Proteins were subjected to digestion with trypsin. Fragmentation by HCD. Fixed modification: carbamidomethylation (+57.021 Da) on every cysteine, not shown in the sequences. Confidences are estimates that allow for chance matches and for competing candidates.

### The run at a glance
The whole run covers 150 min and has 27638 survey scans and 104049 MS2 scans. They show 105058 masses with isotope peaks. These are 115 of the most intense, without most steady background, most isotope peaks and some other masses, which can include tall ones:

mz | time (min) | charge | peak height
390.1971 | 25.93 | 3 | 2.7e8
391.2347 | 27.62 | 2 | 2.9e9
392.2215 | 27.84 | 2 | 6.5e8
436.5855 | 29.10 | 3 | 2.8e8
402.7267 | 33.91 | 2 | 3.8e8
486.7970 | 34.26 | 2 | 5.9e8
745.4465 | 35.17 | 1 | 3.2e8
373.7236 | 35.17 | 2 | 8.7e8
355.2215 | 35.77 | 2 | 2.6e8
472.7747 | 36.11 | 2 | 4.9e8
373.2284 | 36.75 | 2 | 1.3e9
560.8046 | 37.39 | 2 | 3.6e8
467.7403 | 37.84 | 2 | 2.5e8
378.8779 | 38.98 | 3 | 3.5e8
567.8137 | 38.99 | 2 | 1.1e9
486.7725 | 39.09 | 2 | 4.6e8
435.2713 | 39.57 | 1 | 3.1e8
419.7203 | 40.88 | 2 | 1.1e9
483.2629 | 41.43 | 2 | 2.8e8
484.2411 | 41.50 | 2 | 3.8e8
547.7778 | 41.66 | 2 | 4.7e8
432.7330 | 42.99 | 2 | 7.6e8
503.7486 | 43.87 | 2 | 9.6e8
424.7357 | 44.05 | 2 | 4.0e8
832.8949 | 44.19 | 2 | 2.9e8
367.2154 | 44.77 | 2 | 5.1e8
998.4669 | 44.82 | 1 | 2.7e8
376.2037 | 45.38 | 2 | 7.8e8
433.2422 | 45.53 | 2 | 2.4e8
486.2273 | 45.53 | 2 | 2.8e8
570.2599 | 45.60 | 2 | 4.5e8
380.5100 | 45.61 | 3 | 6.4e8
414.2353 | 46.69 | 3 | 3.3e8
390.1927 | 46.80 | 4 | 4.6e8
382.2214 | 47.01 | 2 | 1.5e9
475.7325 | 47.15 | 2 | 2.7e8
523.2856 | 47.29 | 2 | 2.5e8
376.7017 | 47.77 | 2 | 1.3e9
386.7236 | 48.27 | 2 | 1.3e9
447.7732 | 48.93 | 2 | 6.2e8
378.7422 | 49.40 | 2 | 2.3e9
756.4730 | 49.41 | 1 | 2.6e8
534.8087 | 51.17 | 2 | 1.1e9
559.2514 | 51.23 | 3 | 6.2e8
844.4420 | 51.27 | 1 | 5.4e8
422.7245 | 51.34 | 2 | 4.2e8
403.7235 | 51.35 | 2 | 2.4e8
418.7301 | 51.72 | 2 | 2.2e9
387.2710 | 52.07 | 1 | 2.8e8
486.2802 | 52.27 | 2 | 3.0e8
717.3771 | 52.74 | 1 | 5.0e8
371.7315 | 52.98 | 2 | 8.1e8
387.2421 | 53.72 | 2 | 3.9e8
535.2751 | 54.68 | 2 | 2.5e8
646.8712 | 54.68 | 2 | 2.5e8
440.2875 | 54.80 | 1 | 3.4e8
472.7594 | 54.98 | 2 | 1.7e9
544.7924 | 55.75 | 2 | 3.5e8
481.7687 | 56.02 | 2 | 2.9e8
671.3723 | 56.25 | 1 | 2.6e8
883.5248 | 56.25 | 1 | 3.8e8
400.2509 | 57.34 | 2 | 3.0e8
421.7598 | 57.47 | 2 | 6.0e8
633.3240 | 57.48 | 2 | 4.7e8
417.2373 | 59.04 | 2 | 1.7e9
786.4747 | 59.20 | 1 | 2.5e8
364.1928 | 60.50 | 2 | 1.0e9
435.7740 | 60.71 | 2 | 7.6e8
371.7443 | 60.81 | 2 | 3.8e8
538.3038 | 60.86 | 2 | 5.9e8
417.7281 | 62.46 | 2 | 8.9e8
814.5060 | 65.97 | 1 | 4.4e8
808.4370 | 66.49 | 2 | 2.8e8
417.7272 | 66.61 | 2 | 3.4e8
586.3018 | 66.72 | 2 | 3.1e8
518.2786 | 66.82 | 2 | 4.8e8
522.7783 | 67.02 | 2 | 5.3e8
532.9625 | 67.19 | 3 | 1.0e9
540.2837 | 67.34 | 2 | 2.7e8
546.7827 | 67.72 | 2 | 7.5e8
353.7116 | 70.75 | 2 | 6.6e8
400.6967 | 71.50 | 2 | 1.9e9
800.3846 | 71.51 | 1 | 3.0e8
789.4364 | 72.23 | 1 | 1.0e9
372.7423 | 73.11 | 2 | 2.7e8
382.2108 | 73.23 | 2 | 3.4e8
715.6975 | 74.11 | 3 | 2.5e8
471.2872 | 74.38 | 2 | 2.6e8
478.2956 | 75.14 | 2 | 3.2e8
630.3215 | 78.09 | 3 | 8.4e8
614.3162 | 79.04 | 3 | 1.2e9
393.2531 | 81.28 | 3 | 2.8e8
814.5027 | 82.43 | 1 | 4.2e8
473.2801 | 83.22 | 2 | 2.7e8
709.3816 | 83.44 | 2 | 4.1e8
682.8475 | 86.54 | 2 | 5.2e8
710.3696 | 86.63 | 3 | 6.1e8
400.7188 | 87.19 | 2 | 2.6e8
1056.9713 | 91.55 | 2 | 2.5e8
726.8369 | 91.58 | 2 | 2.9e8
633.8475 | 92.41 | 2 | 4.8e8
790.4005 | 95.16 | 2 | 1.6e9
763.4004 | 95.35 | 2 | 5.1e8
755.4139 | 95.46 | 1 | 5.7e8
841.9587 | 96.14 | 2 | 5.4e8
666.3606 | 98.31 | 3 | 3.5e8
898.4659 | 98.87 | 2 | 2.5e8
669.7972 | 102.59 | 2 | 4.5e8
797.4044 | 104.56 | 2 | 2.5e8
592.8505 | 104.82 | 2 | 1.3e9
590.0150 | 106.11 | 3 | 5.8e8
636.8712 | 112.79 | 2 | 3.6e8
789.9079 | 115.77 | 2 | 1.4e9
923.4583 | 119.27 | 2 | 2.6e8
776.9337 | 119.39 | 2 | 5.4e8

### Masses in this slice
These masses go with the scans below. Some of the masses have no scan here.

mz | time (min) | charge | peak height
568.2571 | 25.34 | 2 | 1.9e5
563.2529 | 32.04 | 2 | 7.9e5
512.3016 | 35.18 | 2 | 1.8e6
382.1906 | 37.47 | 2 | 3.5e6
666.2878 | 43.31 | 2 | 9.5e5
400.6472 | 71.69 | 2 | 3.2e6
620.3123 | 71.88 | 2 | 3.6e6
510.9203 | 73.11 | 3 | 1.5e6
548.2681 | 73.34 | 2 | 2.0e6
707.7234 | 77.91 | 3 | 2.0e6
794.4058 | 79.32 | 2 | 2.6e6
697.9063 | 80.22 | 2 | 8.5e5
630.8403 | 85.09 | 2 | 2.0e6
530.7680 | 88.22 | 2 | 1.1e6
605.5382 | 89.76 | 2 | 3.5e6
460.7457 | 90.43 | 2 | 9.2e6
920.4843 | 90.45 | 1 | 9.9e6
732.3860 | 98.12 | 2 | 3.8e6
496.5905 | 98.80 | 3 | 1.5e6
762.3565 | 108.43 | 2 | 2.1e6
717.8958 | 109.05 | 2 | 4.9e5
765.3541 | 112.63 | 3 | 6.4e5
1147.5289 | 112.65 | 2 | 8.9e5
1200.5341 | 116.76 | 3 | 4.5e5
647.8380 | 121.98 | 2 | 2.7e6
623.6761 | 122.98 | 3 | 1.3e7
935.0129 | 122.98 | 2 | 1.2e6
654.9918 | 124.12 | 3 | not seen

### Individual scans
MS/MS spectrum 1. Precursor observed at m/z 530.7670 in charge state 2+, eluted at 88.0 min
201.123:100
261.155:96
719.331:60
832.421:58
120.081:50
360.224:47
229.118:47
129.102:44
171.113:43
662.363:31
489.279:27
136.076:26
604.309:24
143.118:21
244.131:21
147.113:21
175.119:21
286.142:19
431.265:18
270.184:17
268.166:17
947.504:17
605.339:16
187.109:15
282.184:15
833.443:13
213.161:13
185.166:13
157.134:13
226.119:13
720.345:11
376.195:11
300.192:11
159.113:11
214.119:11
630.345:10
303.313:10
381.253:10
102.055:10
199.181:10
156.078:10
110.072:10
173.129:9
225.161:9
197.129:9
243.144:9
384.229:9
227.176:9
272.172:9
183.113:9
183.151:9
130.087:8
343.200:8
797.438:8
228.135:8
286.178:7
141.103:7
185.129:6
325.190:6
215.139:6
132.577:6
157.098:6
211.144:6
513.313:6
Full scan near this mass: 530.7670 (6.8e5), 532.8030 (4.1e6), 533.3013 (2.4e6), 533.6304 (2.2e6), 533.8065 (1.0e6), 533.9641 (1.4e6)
Ions assigned:
175.12: y1 +R
376.20: y3 +SN
489.28: y4 +L
604.31: y5 +D
719.33: y6 +D
832.42: y7 +I
229.12: b2 +DI
201.12: a2
Candidate sequences:
1. DIIDDLSNR, probability 99%

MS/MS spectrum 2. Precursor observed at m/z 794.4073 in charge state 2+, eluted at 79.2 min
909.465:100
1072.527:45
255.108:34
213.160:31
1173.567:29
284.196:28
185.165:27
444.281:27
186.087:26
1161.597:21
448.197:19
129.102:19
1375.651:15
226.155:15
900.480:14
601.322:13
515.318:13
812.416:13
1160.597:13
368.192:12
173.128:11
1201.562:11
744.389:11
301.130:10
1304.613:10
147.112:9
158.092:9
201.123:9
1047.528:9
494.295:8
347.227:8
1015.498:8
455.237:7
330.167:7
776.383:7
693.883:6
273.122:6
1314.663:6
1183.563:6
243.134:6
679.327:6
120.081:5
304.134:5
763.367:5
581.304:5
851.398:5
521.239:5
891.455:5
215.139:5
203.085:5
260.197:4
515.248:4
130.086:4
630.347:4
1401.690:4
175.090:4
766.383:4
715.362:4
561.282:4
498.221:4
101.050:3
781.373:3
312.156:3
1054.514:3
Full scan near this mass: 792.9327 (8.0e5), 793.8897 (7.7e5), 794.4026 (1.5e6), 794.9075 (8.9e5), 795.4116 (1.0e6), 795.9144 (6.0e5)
Ions assigned:
147.11: y1 +K
260.20: y2 +L
347.23: y3 +S
444.28: y4 +P
515.32: y5 +A
630.35: y6 +D
744.39: y7 +N
900.48: y9 +GV
1015.50: y10 +D
1072.53: y11 +G
1173.57: y12 +T
1304.61: y13 +M
1375.65: y14 +A
213.16: b2 +LV
284.20: b3 +A
129.10: y1-H2O
130.09: y1-NH3
1054.51: y11-H2O
679.33: y14-H2O++
185.17: a2
304.13: internal AMT
Candidate sequences:
1. LVAMTGDGVNDAPSLK, probability 99%

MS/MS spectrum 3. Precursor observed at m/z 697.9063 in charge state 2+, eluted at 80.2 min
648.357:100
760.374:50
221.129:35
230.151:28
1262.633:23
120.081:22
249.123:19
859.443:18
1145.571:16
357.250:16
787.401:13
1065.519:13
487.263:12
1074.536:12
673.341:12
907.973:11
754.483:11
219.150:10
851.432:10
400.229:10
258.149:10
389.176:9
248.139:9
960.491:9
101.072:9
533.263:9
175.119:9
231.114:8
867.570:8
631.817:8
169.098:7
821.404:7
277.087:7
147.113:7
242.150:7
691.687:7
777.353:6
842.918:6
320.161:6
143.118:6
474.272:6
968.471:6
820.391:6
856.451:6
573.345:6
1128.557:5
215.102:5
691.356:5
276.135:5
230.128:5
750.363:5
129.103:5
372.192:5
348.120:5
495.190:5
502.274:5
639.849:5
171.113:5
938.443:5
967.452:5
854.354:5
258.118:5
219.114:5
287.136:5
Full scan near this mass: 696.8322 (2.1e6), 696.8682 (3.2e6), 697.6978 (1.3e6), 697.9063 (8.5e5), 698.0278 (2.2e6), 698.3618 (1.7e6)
Ions assigned:
147.11: y1 +K
357.25: y3 +PI
754.48: y7
867.57: y8 +I
171.11: b2 +AV
129.10: y1-H2O
143.12: a2
101.07: imm. Q
Candidate sequences:
1. AVNNEIGVIQPIK, probability 75%
2. other, probability 25%

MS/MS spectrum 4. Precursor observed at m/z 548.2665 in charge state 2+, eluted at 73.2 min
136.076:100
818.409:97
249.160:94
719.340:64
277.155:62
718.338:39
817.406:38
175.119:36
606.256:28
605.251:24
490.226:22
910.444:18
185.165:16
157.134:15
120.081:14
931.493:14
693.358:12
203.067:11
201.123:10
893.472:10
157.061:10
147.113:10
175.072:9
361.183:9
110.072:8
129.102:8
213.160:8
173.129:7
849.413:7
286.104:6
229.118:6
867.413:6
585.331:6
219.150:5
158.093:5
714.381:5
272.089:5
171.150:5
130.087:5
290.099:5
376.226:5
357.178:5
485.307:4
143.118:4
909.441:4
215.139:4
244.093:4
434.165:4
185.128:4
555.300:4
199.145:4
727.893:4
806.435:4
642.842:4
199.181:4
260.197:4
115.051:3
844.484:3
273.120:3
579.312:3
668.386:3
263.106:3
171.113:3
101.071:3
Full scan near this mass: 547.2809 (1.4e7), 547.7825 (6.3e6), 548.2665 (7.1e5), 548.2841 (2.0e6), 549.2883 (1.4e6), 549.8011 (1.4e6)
Ions assigned:
147.11: y1 +K
260.20: y2 +I
579.31: y4 +EW[Trp->Kynurenin]
693.36: y5 +N
806.44: y6 +L
893.47: y7 +S
203.07: b2 +SD
290.10: b3 +S
129.10: y1-H2O
130.09: y1-NH3
272.09: b3-H2O
175.07: a2
Candidate sequences:
1. SDSLNEW[Trp->Kynurenin]IK, probability 40%
2. other, probability 60%

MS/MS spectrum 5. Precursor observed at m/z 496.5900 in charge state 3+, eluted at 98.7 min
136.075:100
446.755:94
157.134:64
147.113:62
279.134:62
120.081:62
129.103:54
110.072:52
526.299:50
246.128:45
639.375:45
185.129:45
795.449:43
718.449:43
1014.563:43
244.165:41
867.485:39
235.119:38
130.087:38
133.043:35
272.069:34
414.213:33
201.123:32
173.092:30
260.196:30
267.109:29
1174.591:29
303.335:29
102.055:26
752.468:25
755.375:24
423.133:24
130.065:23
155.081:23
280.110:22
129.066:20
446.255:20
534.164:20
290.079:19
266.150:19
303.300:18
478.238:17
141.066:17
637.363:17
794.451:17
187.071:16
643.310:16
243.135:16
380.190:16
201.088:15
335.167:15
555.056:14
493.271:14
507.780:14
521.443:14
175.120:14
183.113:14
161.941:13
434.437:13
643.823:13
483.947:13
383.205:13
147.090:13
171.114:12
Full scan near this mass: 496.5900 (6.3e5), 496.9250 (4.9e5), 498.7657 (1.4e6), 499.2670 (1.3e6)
Ions assigned:
147.11: y1 +K
260.20: y2 +L
526.30: y4 +HE
639.38: y5 +L
752.47: y6 +I
867.49: y7 +D
1014.56: y8 +F
507.78: y8++
1174.59: y9 +C
185.13: b2 +LA
129.10: y1-H2O
130.09: y1-NH3
643.31: y10-H2O++
157.13: a2
380.19: internal LHE
423.13: internal CFD
102.06: imm. E
110.07: imm. H
120.08: imm. F
133.04: imm. C(cam)
Candidate sequences:
1. LAECFDILHELK, probability 99%

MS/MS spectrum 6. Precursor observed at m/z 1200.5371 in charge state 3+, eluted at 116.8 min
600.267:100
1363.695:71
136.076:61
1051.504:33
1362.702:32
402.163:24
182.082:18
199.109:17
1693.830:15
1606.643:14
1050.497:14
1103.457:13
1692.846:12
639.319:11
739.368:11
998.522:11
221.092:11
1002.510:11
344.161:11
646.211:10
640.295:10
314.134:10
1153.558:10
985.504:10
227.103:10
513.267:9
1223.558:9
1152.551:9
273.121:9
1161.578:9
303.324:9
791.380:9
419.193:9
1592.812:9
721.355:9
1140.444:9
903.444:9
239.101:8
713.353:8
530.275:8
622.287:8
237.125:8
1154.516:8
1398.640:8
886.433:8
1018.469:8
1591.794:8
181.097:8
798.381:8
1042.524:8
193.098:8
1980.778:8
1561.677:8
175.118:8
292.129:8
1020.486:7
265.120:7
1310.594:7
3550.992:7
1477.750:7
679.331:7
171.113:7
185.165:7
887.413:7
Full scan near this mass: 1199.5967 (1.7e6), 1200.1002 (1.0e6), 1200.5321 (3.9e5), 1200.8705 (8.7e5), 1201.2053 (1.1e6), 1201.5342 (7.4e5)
Ions assigned:
182.08: y1 +Y
239.10: y2 +G
402.16: y3 +Y
600.27: y5 +PT
713.35: y6 +L
1223.56: y11
1310.59: y12 +S
1103.46: y20++
513.27: b5
903.44: b9
1002.51: b10 +V
221.09: y2-H2O
639.32: b7-H2O
640.30: b7-NH3
739.37: b8-NH3
886.43: b9-NH3
985.50: b10-NH3
1042.52: b11-NH3
185.17: a2
292.13: internal GAY
314.13: internal PES
419.19: internal PTYG
646.21: internal PESCGD
136.08: imm. Y
Candidate sequences:
1. LVDNAGSVFVGAYTPESCGDYSSGTNHTLPTYGY, probability 90%

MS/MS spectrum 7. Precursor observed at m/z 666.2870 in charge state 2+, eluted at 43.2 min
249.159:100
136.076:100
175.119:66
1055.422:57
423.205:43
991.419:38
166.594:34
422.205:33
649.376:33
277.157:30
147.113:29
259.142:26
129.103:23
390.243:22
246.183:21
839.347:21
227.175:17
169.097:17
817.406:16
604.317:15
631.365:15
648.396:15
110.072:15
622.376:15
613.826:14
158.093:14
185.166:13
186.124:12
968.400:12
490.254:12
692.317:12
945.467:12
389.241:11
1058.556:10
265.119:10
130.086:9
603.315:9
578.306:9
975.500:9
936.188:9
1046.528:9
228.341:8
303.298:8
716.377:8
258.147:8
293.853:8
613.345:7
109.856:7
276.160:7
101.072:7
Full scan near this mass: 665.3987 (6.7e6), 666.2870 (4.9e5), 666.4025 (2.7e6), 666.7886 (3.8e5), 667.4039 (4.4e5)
Ions assigned:
147.11: y1 +K
246.18: y2 +V
490.25: y4 +ED
692.32: y6 +SD
839.35: y7 +M[Oxidation]
968.40: y8 +E
1055.42: y9 +S
277.16: b2 +LY
129.10: y1-H2O
130.09: y1-NH3
259.14: b2-H2O
249.16: a2
136.08: imm. Y
Candidate sequences:
1. LYSEM[Oxidation]SDEDVK, probability 99%

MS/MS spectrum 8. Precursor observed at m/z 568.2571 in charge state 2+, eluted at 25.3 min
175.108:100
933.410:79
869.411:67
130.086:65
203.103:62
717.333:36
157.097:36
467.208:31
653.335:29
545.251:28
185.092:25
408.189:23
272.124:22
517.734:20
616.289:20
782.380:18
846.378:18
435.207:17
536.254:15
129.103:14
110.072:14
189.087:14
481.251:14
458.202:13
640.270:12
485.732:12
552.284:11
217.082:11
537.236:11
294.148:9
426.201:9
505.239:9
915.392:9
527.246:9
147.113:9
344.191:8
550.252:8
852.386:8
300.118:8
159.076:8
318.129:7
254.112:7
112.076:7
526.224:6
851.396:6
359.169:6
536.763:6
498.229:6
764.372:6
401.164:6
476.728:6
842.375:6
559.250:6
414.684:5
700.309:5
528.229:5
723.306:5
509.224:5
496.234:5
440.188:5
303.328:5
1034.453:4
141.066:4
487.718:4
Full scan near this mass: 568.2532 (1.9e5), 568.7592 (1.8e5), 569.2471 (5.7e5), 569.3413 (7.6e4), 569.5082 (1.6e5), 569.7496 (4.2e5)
Ions assigned:
147.11: y1 +K
294.15: y2 +M[Oxidation]
408.19: y3 +N
545.25: y4 +H
616.29: y5 +A
717.33: y6 +T
359.17: y6++
846.38: y7 +E
933.41: y8 +S
467.21: y8++
1034.45: y9 +T
517.73: y9++
203.10: b2 +TT
842.38: b8
129.10: y1-H2O
130.09: y1-NH3
344.19: y3-CH4SO
481.25: y4-CH4SO
528.23: y4-NH3
653.34: y6-CH4SO
700.31: y6-NH3
782.38: y7-CH4SO
414.68: y7-H2O++
869.41: y8-CH4SO
915.39: y8-H2O
435.21: y8-CH4SO++
458.20: y8-H2O++
485.73: y9-CH4SO++
509.22: y9-NH3++
185.09: b2-H2O
272.12: b3-H2O
401.16: b4-H2O
175.11: a2
536.25: precursor-CH4SO++
559.25: precursor-H2O++
189.09: internal TS
217.08: internal SE
300.12: internal TSE-H2O
318.13: internal TSE
110.07: imm. H
Candidate sequences:
1. TTSETAHNM[Oxidation]K, probability 99%

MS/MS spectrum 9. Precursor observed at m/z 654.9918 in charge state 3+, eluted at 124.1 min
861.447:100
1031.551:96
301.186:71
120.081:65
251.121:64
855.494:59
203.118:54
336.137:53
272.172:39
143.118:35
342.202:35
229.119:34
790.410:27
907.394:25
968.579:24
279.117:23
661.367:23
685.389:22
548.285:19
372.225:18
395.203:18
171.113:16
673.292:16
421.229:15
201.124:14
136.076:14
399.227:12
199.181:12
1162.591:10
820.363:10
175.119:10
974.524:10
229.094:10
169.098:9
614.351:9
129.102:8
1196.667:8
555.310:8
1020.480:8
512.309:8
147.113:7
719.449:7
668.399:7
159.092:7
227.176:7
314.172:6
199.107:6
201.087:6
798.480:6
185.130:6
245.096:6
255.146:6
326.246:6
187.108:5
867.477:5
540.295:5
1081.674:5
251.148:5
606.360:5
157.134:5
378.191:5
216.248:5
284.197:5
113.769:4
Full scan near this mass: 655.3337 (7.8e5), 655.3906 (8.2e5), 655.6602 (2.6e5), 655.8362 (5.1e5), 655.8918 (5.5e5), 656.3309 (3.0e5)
Ions assigned:
175.12: y1 +R
395.20: y3 +GY
673.29: y5 +YD
820.36: y6 +F
907.39: y7 +S
1020.48: y8 +L
171.11: b2 +GI
143.12: a2
120.08: imm. F
136.08: imm. Y
Candidate sequences:
1. GIPTPAFSTALSFYDGYR, probability 90%

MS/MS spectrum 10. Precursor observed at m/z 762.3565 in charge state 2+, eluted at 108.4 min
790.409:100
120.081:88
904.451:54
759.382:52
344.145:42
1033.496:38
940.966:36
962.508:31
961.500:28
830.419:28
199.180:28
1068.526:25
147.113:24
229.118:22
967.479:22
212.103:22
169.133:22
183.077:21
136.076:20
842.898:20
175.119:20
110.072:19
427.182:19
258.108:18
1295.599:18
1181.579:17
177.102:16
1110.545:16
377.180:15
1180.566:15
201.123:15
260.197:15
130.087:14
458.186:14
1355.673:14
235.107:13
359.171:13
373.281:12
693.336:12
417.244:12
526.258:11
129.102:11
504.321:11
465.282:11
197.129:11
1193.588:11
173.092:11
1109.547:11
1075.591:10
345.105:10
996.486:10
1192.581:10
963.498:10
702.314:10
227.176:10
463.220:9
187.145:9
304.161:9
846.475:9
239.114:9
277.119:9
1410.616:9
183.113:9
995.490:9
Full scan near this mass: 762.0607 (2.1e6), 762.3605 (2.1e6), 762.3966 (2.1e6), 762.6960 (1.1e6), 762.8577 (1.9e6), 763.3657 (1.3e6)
Ions assigned:
175.12: y1 +R
304.16: y2 +E
417.24: y3 +I
790.41: y6 +PFE
904.45: y7 +N
1033.50: y8 +E
1180.57: y9 +F
1295.60: y10 +D
1410.62: y11 +D
229.12: b2 +LD
344.15: b3 +D
201.12: a2
359.17: internal NPF
120.08: imm. F
1181.58: y9 isotope
Candidate sequences:
1. LDDFENPFEIER, probability 99%

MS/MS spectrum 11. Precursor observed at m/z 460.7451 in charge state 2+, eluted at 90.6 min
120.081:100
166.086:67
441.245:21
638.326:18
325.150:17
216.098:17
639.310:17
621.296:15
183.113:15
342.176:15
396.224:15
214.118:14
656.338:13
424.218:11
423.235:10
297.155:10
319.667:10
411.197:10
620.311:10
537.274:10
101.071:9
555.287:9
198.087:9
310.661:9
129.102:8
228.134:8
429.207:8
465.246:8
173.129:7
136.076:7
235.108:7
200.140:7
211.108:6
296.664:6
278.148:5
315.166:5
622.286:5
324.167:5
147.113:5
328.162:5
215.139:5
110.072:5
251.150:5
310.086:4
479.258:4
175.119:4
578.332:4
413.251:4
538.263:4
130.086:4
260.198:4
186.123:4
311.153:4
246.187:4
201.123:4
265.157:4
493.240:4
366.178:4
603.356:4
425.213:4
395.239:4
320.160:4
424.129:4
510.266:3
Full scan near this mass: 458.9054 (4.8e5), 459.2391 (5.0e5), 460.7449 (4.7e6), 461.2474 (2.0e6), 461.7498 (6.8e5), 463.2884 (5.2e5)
Ions assigned:
166.09: y1 +F
265.16: y2 +V
228.13: b2 +QV
342.18: b3 +N
441.25: b4 +V
555.29: b5 +N
656.34: b6 +T
211.11: b2-NH3
324.17: b3-H2O
325.15: b3-NH3
423.24: b4-H2O
424.22: b4-NH3
537.27: b5-H2O
538.26: b5-NH3
638.33: b6-H2O
639.31: b6-NH3
101.07: a1
200.14: a2
413.25: a4
173.13: internal TV-CO
183.11: internal TV-H2O
186.12: internal VN-CO
198.09: internal NT-H2O
201.12: internal TV
214.12: internal VN
216.10: internal NT
297.16: internal VNT-H2O
315.17: internal VNT
328.16: internal NVN
429.21: internal NVNT
120.08: imm. F
Candidate sequences:
1. QVNVNTVF, probability 99%

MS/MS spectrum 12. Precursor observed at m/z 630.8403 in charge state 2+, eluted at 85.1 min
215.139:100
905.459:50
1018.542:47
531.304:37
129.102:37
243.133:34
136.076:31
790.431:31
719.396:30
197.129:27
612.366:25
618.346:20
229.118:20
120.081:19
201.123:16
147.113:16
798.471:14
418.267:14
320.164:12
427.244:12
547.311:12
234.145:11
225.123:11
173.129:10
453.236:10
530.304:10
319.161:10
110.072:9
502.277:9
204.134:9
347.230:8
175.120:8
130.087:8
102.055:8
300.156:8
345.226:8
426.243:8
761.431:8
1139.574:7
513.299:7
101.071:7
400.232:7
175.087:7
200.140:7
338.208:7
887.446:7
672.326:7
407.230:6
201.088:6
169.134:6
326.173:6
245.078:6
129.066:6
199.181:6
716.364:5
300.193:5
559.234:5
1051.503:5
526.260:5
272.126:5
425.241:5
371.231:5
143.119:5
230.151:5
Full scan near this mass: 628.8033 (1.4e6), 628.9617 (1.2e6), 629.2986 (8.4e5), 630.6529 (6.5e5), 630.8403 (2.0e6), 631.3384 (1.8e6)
Ions assigned:
147.11: y1 +K
234.15: y2 +S
347.23: y3 +L
418.27: y4 +A
547.31: y5 +E
618.35: y6 +A
719.40: y7 +T
790.43: y8 +A
905.46: y9 +D
453.24: y9++
1018.54: y10 +L
243.13: b2 +EI
129.10: y1-H2O
130.09: y1-NH3
887.45: y9-H2O
225.12: b2-H2O
338.21: b3-H2O
102.06: a1
215.14: a2
173.13: internal LS-CO
201.09: internal AE
201.12: internal LS
229.12: internal LD
272.13: internal AEA
300.16: internal LDA
Candidate sequences:
1. EILDATAEALSK, probability 99%

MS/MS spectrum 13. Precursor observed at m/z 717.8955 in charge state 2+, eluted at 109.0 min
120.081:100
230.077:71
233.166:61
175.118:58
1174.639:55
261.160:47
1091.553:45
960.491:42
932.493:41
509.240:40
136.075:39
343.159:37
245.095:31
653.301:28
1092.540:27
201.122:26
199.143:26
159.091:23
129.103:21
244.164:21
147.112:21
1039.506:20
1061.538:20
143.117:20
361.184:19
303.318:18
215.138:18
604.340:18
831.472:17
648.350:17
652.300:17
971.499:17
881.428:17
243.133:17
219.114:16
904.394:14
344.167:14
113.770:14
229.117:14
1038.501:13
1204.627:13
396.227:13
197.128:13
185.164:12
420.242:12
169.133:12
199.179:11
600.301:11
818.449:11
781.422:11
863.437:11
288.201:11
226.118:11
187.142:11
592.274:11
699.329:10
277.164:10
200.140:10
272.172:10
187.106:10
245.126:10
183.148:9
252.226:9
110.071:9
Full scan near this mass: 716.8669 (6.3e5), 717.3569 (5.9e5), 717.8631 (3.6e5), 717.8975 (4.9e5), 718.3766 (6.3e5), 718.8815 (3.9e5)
Ions assigned:
147.11: y1 +K
420.24: y4 +SVS
648.35: y6 +LD
818.45: y8 +GI
932.49: y9 +N
1061.54: y10 +E
1174.64: y11 +L
261.16: b2 +FI
129.10: y1-H2O
600.30: b5-NH3
233.17: a2
120.08: imm. F
Candidate sequences:
1. FILENGILDSVSK, probability 99%

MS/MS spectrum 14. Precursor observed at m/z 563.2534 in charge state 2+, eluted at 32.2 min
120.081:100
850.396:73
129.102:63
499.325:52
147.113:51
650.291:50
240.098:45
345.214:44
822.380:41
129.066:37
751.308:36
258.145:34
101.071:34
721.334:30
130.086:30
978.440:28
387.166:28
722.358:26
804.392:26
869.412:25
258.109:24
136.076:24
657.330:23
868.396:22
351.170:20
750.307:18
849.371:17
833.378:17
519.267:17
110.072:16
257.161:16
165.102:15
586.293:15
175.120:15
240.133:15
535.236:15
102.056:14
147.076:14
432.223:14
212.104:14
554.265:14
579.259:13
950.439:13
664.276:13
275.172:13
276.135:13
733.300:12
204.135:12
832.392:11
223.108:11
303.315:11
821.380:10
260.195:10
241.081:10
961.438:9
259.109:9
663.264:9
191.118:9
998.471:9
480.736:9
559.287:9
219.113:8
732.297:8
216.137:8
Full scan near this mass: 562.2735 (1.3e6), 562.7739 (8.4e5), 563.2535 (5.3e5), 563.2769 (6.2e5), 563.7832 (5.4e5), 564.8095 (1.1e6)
Ions assigned:
147.11: y1 +K
204.14: y2 +G
432.22: y4 +NN
579.26: y5 +M[Oxidation]
650.29: y6 +A
721.33: y7 +A
868.40: y8 +F
258.11: b2 +EQ
129.10: y1-H2O
130.09: y1-NH3
586.29: y6-CH4SO
657.33: y7-CH4SO
240.10: b2-H2O
241.08: b2-NH3
387.17: b3-H2O
102.06: a1
101.07: imm. Q
120.08: imm. F
Candidate sequences:
1. EQFAAM[Oxidation]NNGK, probability 99%

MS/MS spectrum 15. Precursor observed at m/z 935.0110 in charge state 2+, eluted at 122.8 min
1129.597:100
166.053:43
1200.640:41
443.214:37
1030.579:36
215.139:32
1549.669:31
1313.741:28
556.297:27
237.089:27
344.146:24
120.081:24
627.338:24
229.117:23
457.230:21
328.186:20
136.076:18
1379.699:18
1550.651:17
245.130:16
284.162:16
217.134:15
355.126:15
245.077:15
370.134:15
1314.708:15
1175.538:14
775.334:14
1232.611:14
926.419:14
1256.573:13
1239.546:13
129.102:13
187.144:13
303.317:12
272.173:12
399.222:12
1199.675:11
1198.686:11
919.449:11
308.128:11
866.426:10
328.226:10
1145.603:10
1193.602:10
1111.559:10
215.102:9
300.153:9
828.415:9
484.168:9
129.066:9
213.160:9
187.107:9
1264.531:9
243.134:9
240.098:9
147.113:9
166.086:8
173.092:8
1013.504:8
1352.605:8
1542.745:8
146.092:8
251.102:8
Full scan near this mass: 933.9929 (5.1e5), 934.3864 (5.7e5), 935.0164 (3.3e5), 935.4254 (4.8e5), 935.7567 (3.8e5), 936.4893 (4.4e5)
Ions assigned:
147.11: y1 +K
919.45: y9
1129.60: y11 +PL
1200.64: y12 +A
229.12: b2 +ID
457.23: b4 +ID
556.30: b5 +V
129.10: y1-H2O
328.19: internal IDV
344.15: internal DID
399.22: internal DVLA
443.21: internal DIDV
120.08: imm. F
Candidate sequences:
1. IDIDVLAPLSSFAATAHK, probability 90%

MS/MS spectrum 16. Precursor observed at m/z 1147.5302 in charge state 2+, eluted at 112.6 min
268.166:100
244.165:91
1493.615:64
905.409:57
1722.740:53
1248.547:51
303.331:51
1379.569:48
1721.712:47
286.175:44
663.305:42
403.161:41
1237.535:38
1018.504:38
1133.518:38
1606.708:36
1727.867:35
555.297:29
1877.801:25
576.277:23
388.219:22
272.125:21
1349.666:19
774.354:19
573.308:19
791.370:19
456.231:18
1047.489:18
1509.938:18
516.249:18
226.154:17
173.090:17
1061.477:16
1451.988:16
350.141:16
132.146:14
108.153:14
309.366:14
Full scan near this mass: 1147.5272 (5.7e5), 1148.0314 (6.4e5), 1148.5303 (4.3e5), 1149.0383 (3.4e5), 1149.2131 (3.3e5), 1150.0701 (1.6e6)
Ions assigned:
244.17: y2 +PK
576.28: y5 +NSM
663.31: y6 +S
791.37: y7 +Q
905.41: y8 +N
1018.50: y9 +I
1133.52: y10 +D
1248.55: y11 +D
1379.57: y12 +M
1493.62: y13 +N
1606.71: y14 +L
1721.71: y15 +D
1877.80: y17 +GV
1061.48: y19++ +LM
173.09: b2 +AT
286.18: b3 +L
573.31: b6 +MGV
226.15: y2-H2O
774.35: y7-NH3
268.17: b3-H2O
456.23: b5-H2O
555.30: b6-H2O
403.16: internal MGVD
Candidate sequences:
1. ATLMGVDLNMDDINQSNSMPK, probability 99%

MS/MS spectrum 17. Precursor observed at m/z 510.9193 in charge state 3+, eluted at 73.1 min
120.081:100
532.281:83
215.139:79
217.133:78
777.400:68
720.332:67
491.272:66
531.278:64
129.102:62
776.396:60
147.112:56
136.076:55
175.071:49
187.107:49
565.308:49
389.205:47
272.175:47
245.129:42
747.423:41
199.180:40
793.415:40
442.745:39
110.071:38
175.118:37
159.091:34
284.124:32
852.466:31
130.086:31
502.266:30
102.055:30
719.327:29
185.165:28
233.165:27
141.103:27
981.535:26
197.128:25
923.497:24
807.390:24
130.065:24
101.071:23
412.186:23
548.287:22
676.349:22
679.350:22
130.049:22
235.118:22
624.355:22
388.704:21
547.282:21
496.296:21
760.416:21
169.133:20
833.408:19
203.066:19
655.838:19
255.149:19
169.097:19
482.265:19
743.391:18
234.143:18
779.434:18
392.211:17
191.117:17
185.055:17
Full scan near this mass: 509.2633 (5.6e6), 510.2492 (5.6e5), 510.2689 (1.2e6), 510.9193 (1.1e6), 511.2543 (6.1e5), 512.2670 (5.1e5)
Ions assigned:
147.11: y1 +K
747.42: y7
442.75: y8++ +H
981.54: y9 +P
491.27: y9++
203.07: b2 +DS
129.10: y1-H2O
130.09: y1-NH3
482.27: y9-H2O++
655.84: y12-H2O++
185.06: b2-H2O
175.07: a2
102.06: imm. E
110.07: imm. H
120.08: imm. F
Candidate sequences:
1. DSEAFPHSSIEALK, probability 90%

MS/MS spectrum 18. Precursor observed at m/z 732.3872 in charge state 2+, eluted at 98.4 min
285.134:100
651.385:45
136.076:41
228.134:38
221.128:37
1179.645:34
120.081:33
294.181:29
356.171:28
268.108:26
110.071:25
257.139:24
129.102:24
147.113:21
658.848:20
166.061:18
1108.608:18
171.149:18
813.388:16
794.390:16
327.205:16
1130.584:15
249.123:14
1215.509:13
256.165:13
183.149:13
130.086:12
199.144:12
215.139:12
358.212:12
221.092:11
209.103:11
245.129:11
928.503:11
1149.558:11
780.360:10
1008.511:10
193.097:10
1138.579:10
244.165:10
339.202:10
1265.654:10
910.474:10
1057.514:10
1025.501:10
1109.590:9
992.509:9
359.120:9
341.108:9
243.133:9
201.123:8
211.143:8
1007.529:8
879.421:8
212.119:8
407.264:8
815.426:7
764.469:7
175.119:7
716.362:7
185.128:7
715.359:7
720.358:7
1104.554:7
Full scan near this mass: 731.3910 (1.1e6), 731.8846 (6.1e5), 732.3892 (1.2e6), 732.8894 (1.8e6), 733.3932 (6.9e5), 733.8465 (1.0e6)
Ions assigned:
147.11: y1 +K
294.18: y2 +F
407.26: y3 +L
651.39: y5 +PF
764.47: y6 +L
1108.61: y9 +TNE
1179.65: y10 +A
658.85: y11++ +H
285.13: b2 +FH
356.17: b3 +A
813.39: b7
1057.51: b9 +PF
129.10: y1-H2O
130.09: y1-NH3
257.14: a2
183.15: internal LP-CO
209.10: internal HA
211.14: internal LP
215.14: internal EL-CO
243.13: internal EL
245.13: internal PF
358.21: internal LPF
110.07: imm. H
120.08: imm. F
Candidate sequences:
1. FHATNELPFLFK, probability 99%

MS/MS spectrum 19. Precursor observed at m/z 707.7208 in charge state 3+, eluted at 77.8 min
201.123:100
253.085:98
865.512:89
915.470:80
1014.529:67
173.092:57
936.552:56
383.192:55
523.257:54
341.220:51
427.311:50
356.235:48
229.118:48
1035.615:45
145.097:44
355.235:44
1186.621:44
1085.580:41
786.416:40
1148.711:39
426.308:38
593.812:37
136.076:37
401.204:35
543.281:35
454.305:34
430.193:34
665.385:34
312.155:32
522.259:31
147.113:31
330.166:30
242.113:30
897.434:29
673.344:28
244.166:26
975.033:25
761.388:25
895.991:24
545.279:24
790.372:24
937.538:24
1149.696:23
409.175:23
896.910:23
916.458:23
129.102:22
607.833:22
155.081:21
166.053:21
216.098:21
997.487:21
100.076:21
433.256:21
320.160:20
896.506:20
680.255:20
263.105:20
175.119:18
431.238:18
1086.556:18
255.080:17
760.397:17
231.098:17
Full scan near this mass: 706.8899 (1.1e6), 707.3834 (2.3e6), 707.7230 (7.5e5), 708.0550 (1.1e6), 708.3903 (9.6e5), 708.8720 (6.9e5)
Ions assigned:
147.11: y1 +K
244.17: y2 +P
865.51: y8
433.26: y8++
936.55: y9 +A
1035.62: y10 +V
1148.71: y11 +L
895.99: y17++
975.03: y19++ +SA
173.09: b2 +AT
1086.56: b11
129.10: y1-H2O
155.08: b2-H2O
242.11: b3-H2O
145.10: a2
341.22: internal NIL
Candidate sequences:
1. ATSASEAQNILVAPGPIKEPK, probability 90%

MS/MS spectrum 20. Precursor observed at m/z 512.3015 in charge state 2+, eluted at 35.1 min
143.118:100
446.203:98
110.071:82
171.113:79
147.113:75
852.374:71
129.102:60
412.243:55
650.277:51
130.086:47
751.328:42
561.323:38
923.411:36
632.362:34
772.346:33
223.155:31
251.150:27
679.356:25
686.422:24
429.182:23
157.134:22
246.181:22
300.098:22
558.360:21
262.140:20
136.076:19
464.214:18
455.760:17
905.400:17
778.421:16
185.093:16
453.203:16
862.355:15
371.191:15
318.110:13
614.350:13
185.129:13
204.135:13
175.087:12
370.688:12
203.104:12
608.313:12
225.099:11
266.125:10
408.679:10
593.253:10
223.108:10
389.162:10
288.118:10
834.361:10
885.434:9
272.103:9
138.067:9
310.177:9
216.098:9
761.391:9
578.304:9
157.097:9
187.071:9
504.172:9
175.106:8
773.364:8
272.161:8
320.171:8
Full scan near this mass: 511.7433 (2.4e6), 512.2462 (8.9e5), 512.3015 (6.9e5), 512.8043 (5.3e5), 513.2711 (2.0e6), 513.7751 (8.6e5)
Ions assigned:
147.11: y1 +K
246.18: y2 +V
558.36: y6
686.42: y7 +Q
412.24: y8++ +H
455.76: y9++ +S
608.31: b6
679.36: b7 +A
778.42: b8 +V
129.10: y1-H2O
130.09: y1-NH3
320.17: b3-H2O
761.39: b8-NH3
110.07: imm. H
Candidate sequences:
1. LSHQAAAVVK, probability 99%

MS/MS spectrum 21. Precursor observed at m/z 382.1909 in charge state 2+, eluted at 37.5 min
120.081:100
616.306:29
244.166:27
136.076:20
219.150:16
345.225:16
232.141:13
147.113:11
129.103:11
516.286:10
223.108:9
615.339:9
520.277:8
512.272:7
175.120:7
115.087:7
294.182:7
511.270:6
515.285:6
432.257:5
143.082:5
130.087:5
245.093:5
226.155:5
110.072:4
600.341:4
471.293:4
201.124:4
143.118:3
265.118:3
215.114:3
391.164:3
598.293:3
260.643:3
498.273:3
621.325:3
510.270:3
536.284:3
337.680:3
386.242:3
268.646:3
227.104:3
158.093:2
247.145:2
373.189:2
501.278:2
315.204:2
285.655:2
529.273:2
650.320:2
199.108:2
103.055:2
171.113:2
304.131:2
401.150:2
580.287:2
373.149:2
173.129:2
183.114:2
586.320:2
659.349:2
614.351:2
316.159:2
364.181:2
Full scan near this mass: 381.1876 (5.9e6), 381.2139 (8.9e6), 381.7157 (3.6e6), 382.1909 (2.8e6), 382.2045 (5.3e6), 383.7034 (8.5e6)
Ions assigned:
175.12: y1 +R
232.14: y2 +G
345.23: y3 +I
432.26: y4 +S
616.31: y6 +N[Ammonia-loss]S
245.09: b2 +FN[Ammonia-loss]
158.09: y1-NH3
215.11: y2-NH3
501.28: y5-H2O
598.29: y6-H2O
401.15: b4-H2O
304.13: a3
373.19: precursor-H2O++
143.12: internal IG-CO
171.11: internal IG
173.13: internal SI-CO
183.11: internal SI-H2O
201.12: internal SI
120.08: imm. F
Candidate sequences:
1. FN[Ammonia-loss]SSIGR, probability 75%
2. other, probability 25%

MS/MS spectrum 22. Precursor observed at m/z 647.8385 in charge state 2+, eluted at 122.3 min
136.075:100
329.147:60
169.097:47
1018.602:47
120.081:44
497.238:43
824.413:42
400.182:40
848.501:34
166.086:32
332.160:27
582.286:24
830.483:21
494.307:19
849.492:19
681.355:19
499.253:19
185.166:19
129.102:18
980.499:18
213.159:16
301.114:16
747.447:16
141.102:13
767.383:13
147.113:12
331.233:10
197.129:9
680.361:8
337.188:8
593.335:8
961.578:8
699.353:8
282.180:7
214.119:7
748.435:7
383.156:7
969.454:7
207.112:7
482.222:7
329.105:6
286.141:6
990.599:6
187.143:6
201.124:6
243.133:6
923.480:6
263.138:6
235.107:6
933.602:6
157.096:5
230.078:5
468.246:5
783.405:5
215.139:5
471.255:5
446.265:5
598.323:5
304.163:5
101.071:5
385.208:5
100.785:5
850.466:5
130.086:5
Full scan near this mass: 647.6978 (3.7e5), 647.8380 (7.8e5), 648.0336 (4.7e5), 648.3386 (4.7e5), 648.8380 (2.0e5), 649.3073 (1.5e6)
Ions assigned:
166.09: y1 +F
497.24: y4 +PAY
214.12: b2 +VN
329.15: b3 +D
400.18: b4 +A
499.25: b5 +V
598.32: b6 +V
383.16: b4-NH3
482.22: b5-NH3
681.36: b7-H2O
471.26: a5
286.14: internal DAV
301.11: internal NDA
332.16: internal PAY
385.21: internal DAVV
120.08: imm. F
136.08: imm. Y
Candidate sequences:
1. VNDAVVTVPAYF, probability 99%

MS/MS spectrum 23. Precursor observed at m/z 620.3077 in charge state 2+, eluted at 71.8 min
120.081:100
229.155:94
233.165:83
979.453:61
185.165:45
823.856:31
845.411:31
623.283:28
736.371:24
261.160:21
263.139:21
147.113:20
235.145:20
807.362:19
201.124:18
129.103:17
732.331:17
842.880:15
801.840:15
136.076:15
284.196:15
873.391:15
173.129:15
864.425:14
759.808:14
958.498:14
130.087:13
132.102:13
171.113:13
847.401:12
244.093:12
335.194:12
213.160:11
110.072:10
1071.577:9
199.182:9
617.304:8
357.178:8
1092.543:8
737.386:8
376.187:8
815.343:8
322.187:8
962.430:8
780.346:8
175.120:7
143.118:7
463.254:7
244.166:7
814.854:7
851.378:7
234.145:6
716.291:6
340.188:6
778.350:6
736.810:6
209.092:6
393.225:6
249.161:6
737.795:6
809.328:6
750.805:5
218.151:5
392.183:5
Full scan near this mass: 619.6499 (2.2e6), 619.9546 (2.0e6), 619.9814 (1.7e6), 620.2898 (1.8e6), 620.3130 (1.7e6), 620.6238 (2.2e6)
Ions assigned:
147.11: y1 +K
234.15: y2 +S
335.19: y3 +T
463.25: y4 +Q
623.28: y5 +C
736.37: y6 +L
864.43: y7 +Q
979.45: y8 +D
1092.54: y9 +L
261.16: b2 +FL
376.19: b3 +D
129.10: y1-H2O
130.09: y1-NH3
847.40: y7-NH3
962.43: y8-NH3
233.17: a2
357.18: internal LDQ
120.08: imm. F
Candidate sequences:
1. FLDQLCQTSK, probability 99%

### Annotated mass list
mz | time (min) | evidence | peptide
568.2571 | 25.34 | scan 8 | TTSETAHNM[Oxidation]K
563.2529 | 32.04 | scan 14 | EQFAAM[Oxidation]NNGK
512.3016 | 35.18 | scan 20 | LSHQAAAVVK
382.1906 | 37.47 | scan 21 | FN[Ammonia-loss]SSIGR (uncertain)
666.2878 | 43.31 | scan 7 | LYSEM[Oxidation]SDEDVK
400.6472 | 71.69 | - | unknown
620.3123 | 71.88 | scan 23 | FLDQLCQTSK
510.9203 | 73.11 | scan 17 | DSEAFPHSSIEALK
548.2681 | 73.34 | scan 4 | SDSLNEW[Trp->Kynurenin]IK (only a guess)
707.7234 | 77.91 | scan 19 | ATSASEAQNILVAPGPIKEPK
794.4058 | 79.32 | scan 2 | LVAMTGDGVNDAPSLK
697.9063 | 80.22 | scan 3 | AVNNEIGVIQPIK (uncertain)
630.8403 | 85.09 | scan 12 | EILDATAEALSK
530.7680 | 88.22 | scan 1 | DIIDDLSNR
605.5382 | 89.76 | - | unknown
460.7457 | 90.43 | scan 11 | QVNVNTVF
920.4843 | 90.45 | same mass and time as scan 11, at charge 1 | QVNVNTVF
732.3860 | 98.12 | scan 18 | FHATNELPFLFK
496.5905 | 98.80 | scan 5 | LAECFDILHELK
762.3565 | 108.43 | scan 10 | LDDFENPFEIER
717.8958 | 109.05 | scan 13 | FILENGILDSVSK
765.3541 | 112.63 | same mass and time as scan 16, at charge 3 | ATLMGVDLNMDDINQSNSMPK
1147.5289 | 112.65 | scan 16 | ATLMGVDLNMDDINQSNSMPK
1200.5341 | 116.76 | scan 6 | LVDNAGSVFVGAYTPESCGDYSSGTNHTLPTYGY
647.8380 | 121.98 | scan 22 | VNDAVVTVPAYF
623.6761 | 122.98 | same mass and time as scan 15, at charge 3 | IDIDVLAPLSSFAATAHK
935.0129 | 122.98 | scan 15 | IDIDVLAPLSSFAATAHK
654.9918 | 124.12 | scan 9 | GIPTPAFSTALSFYDGYR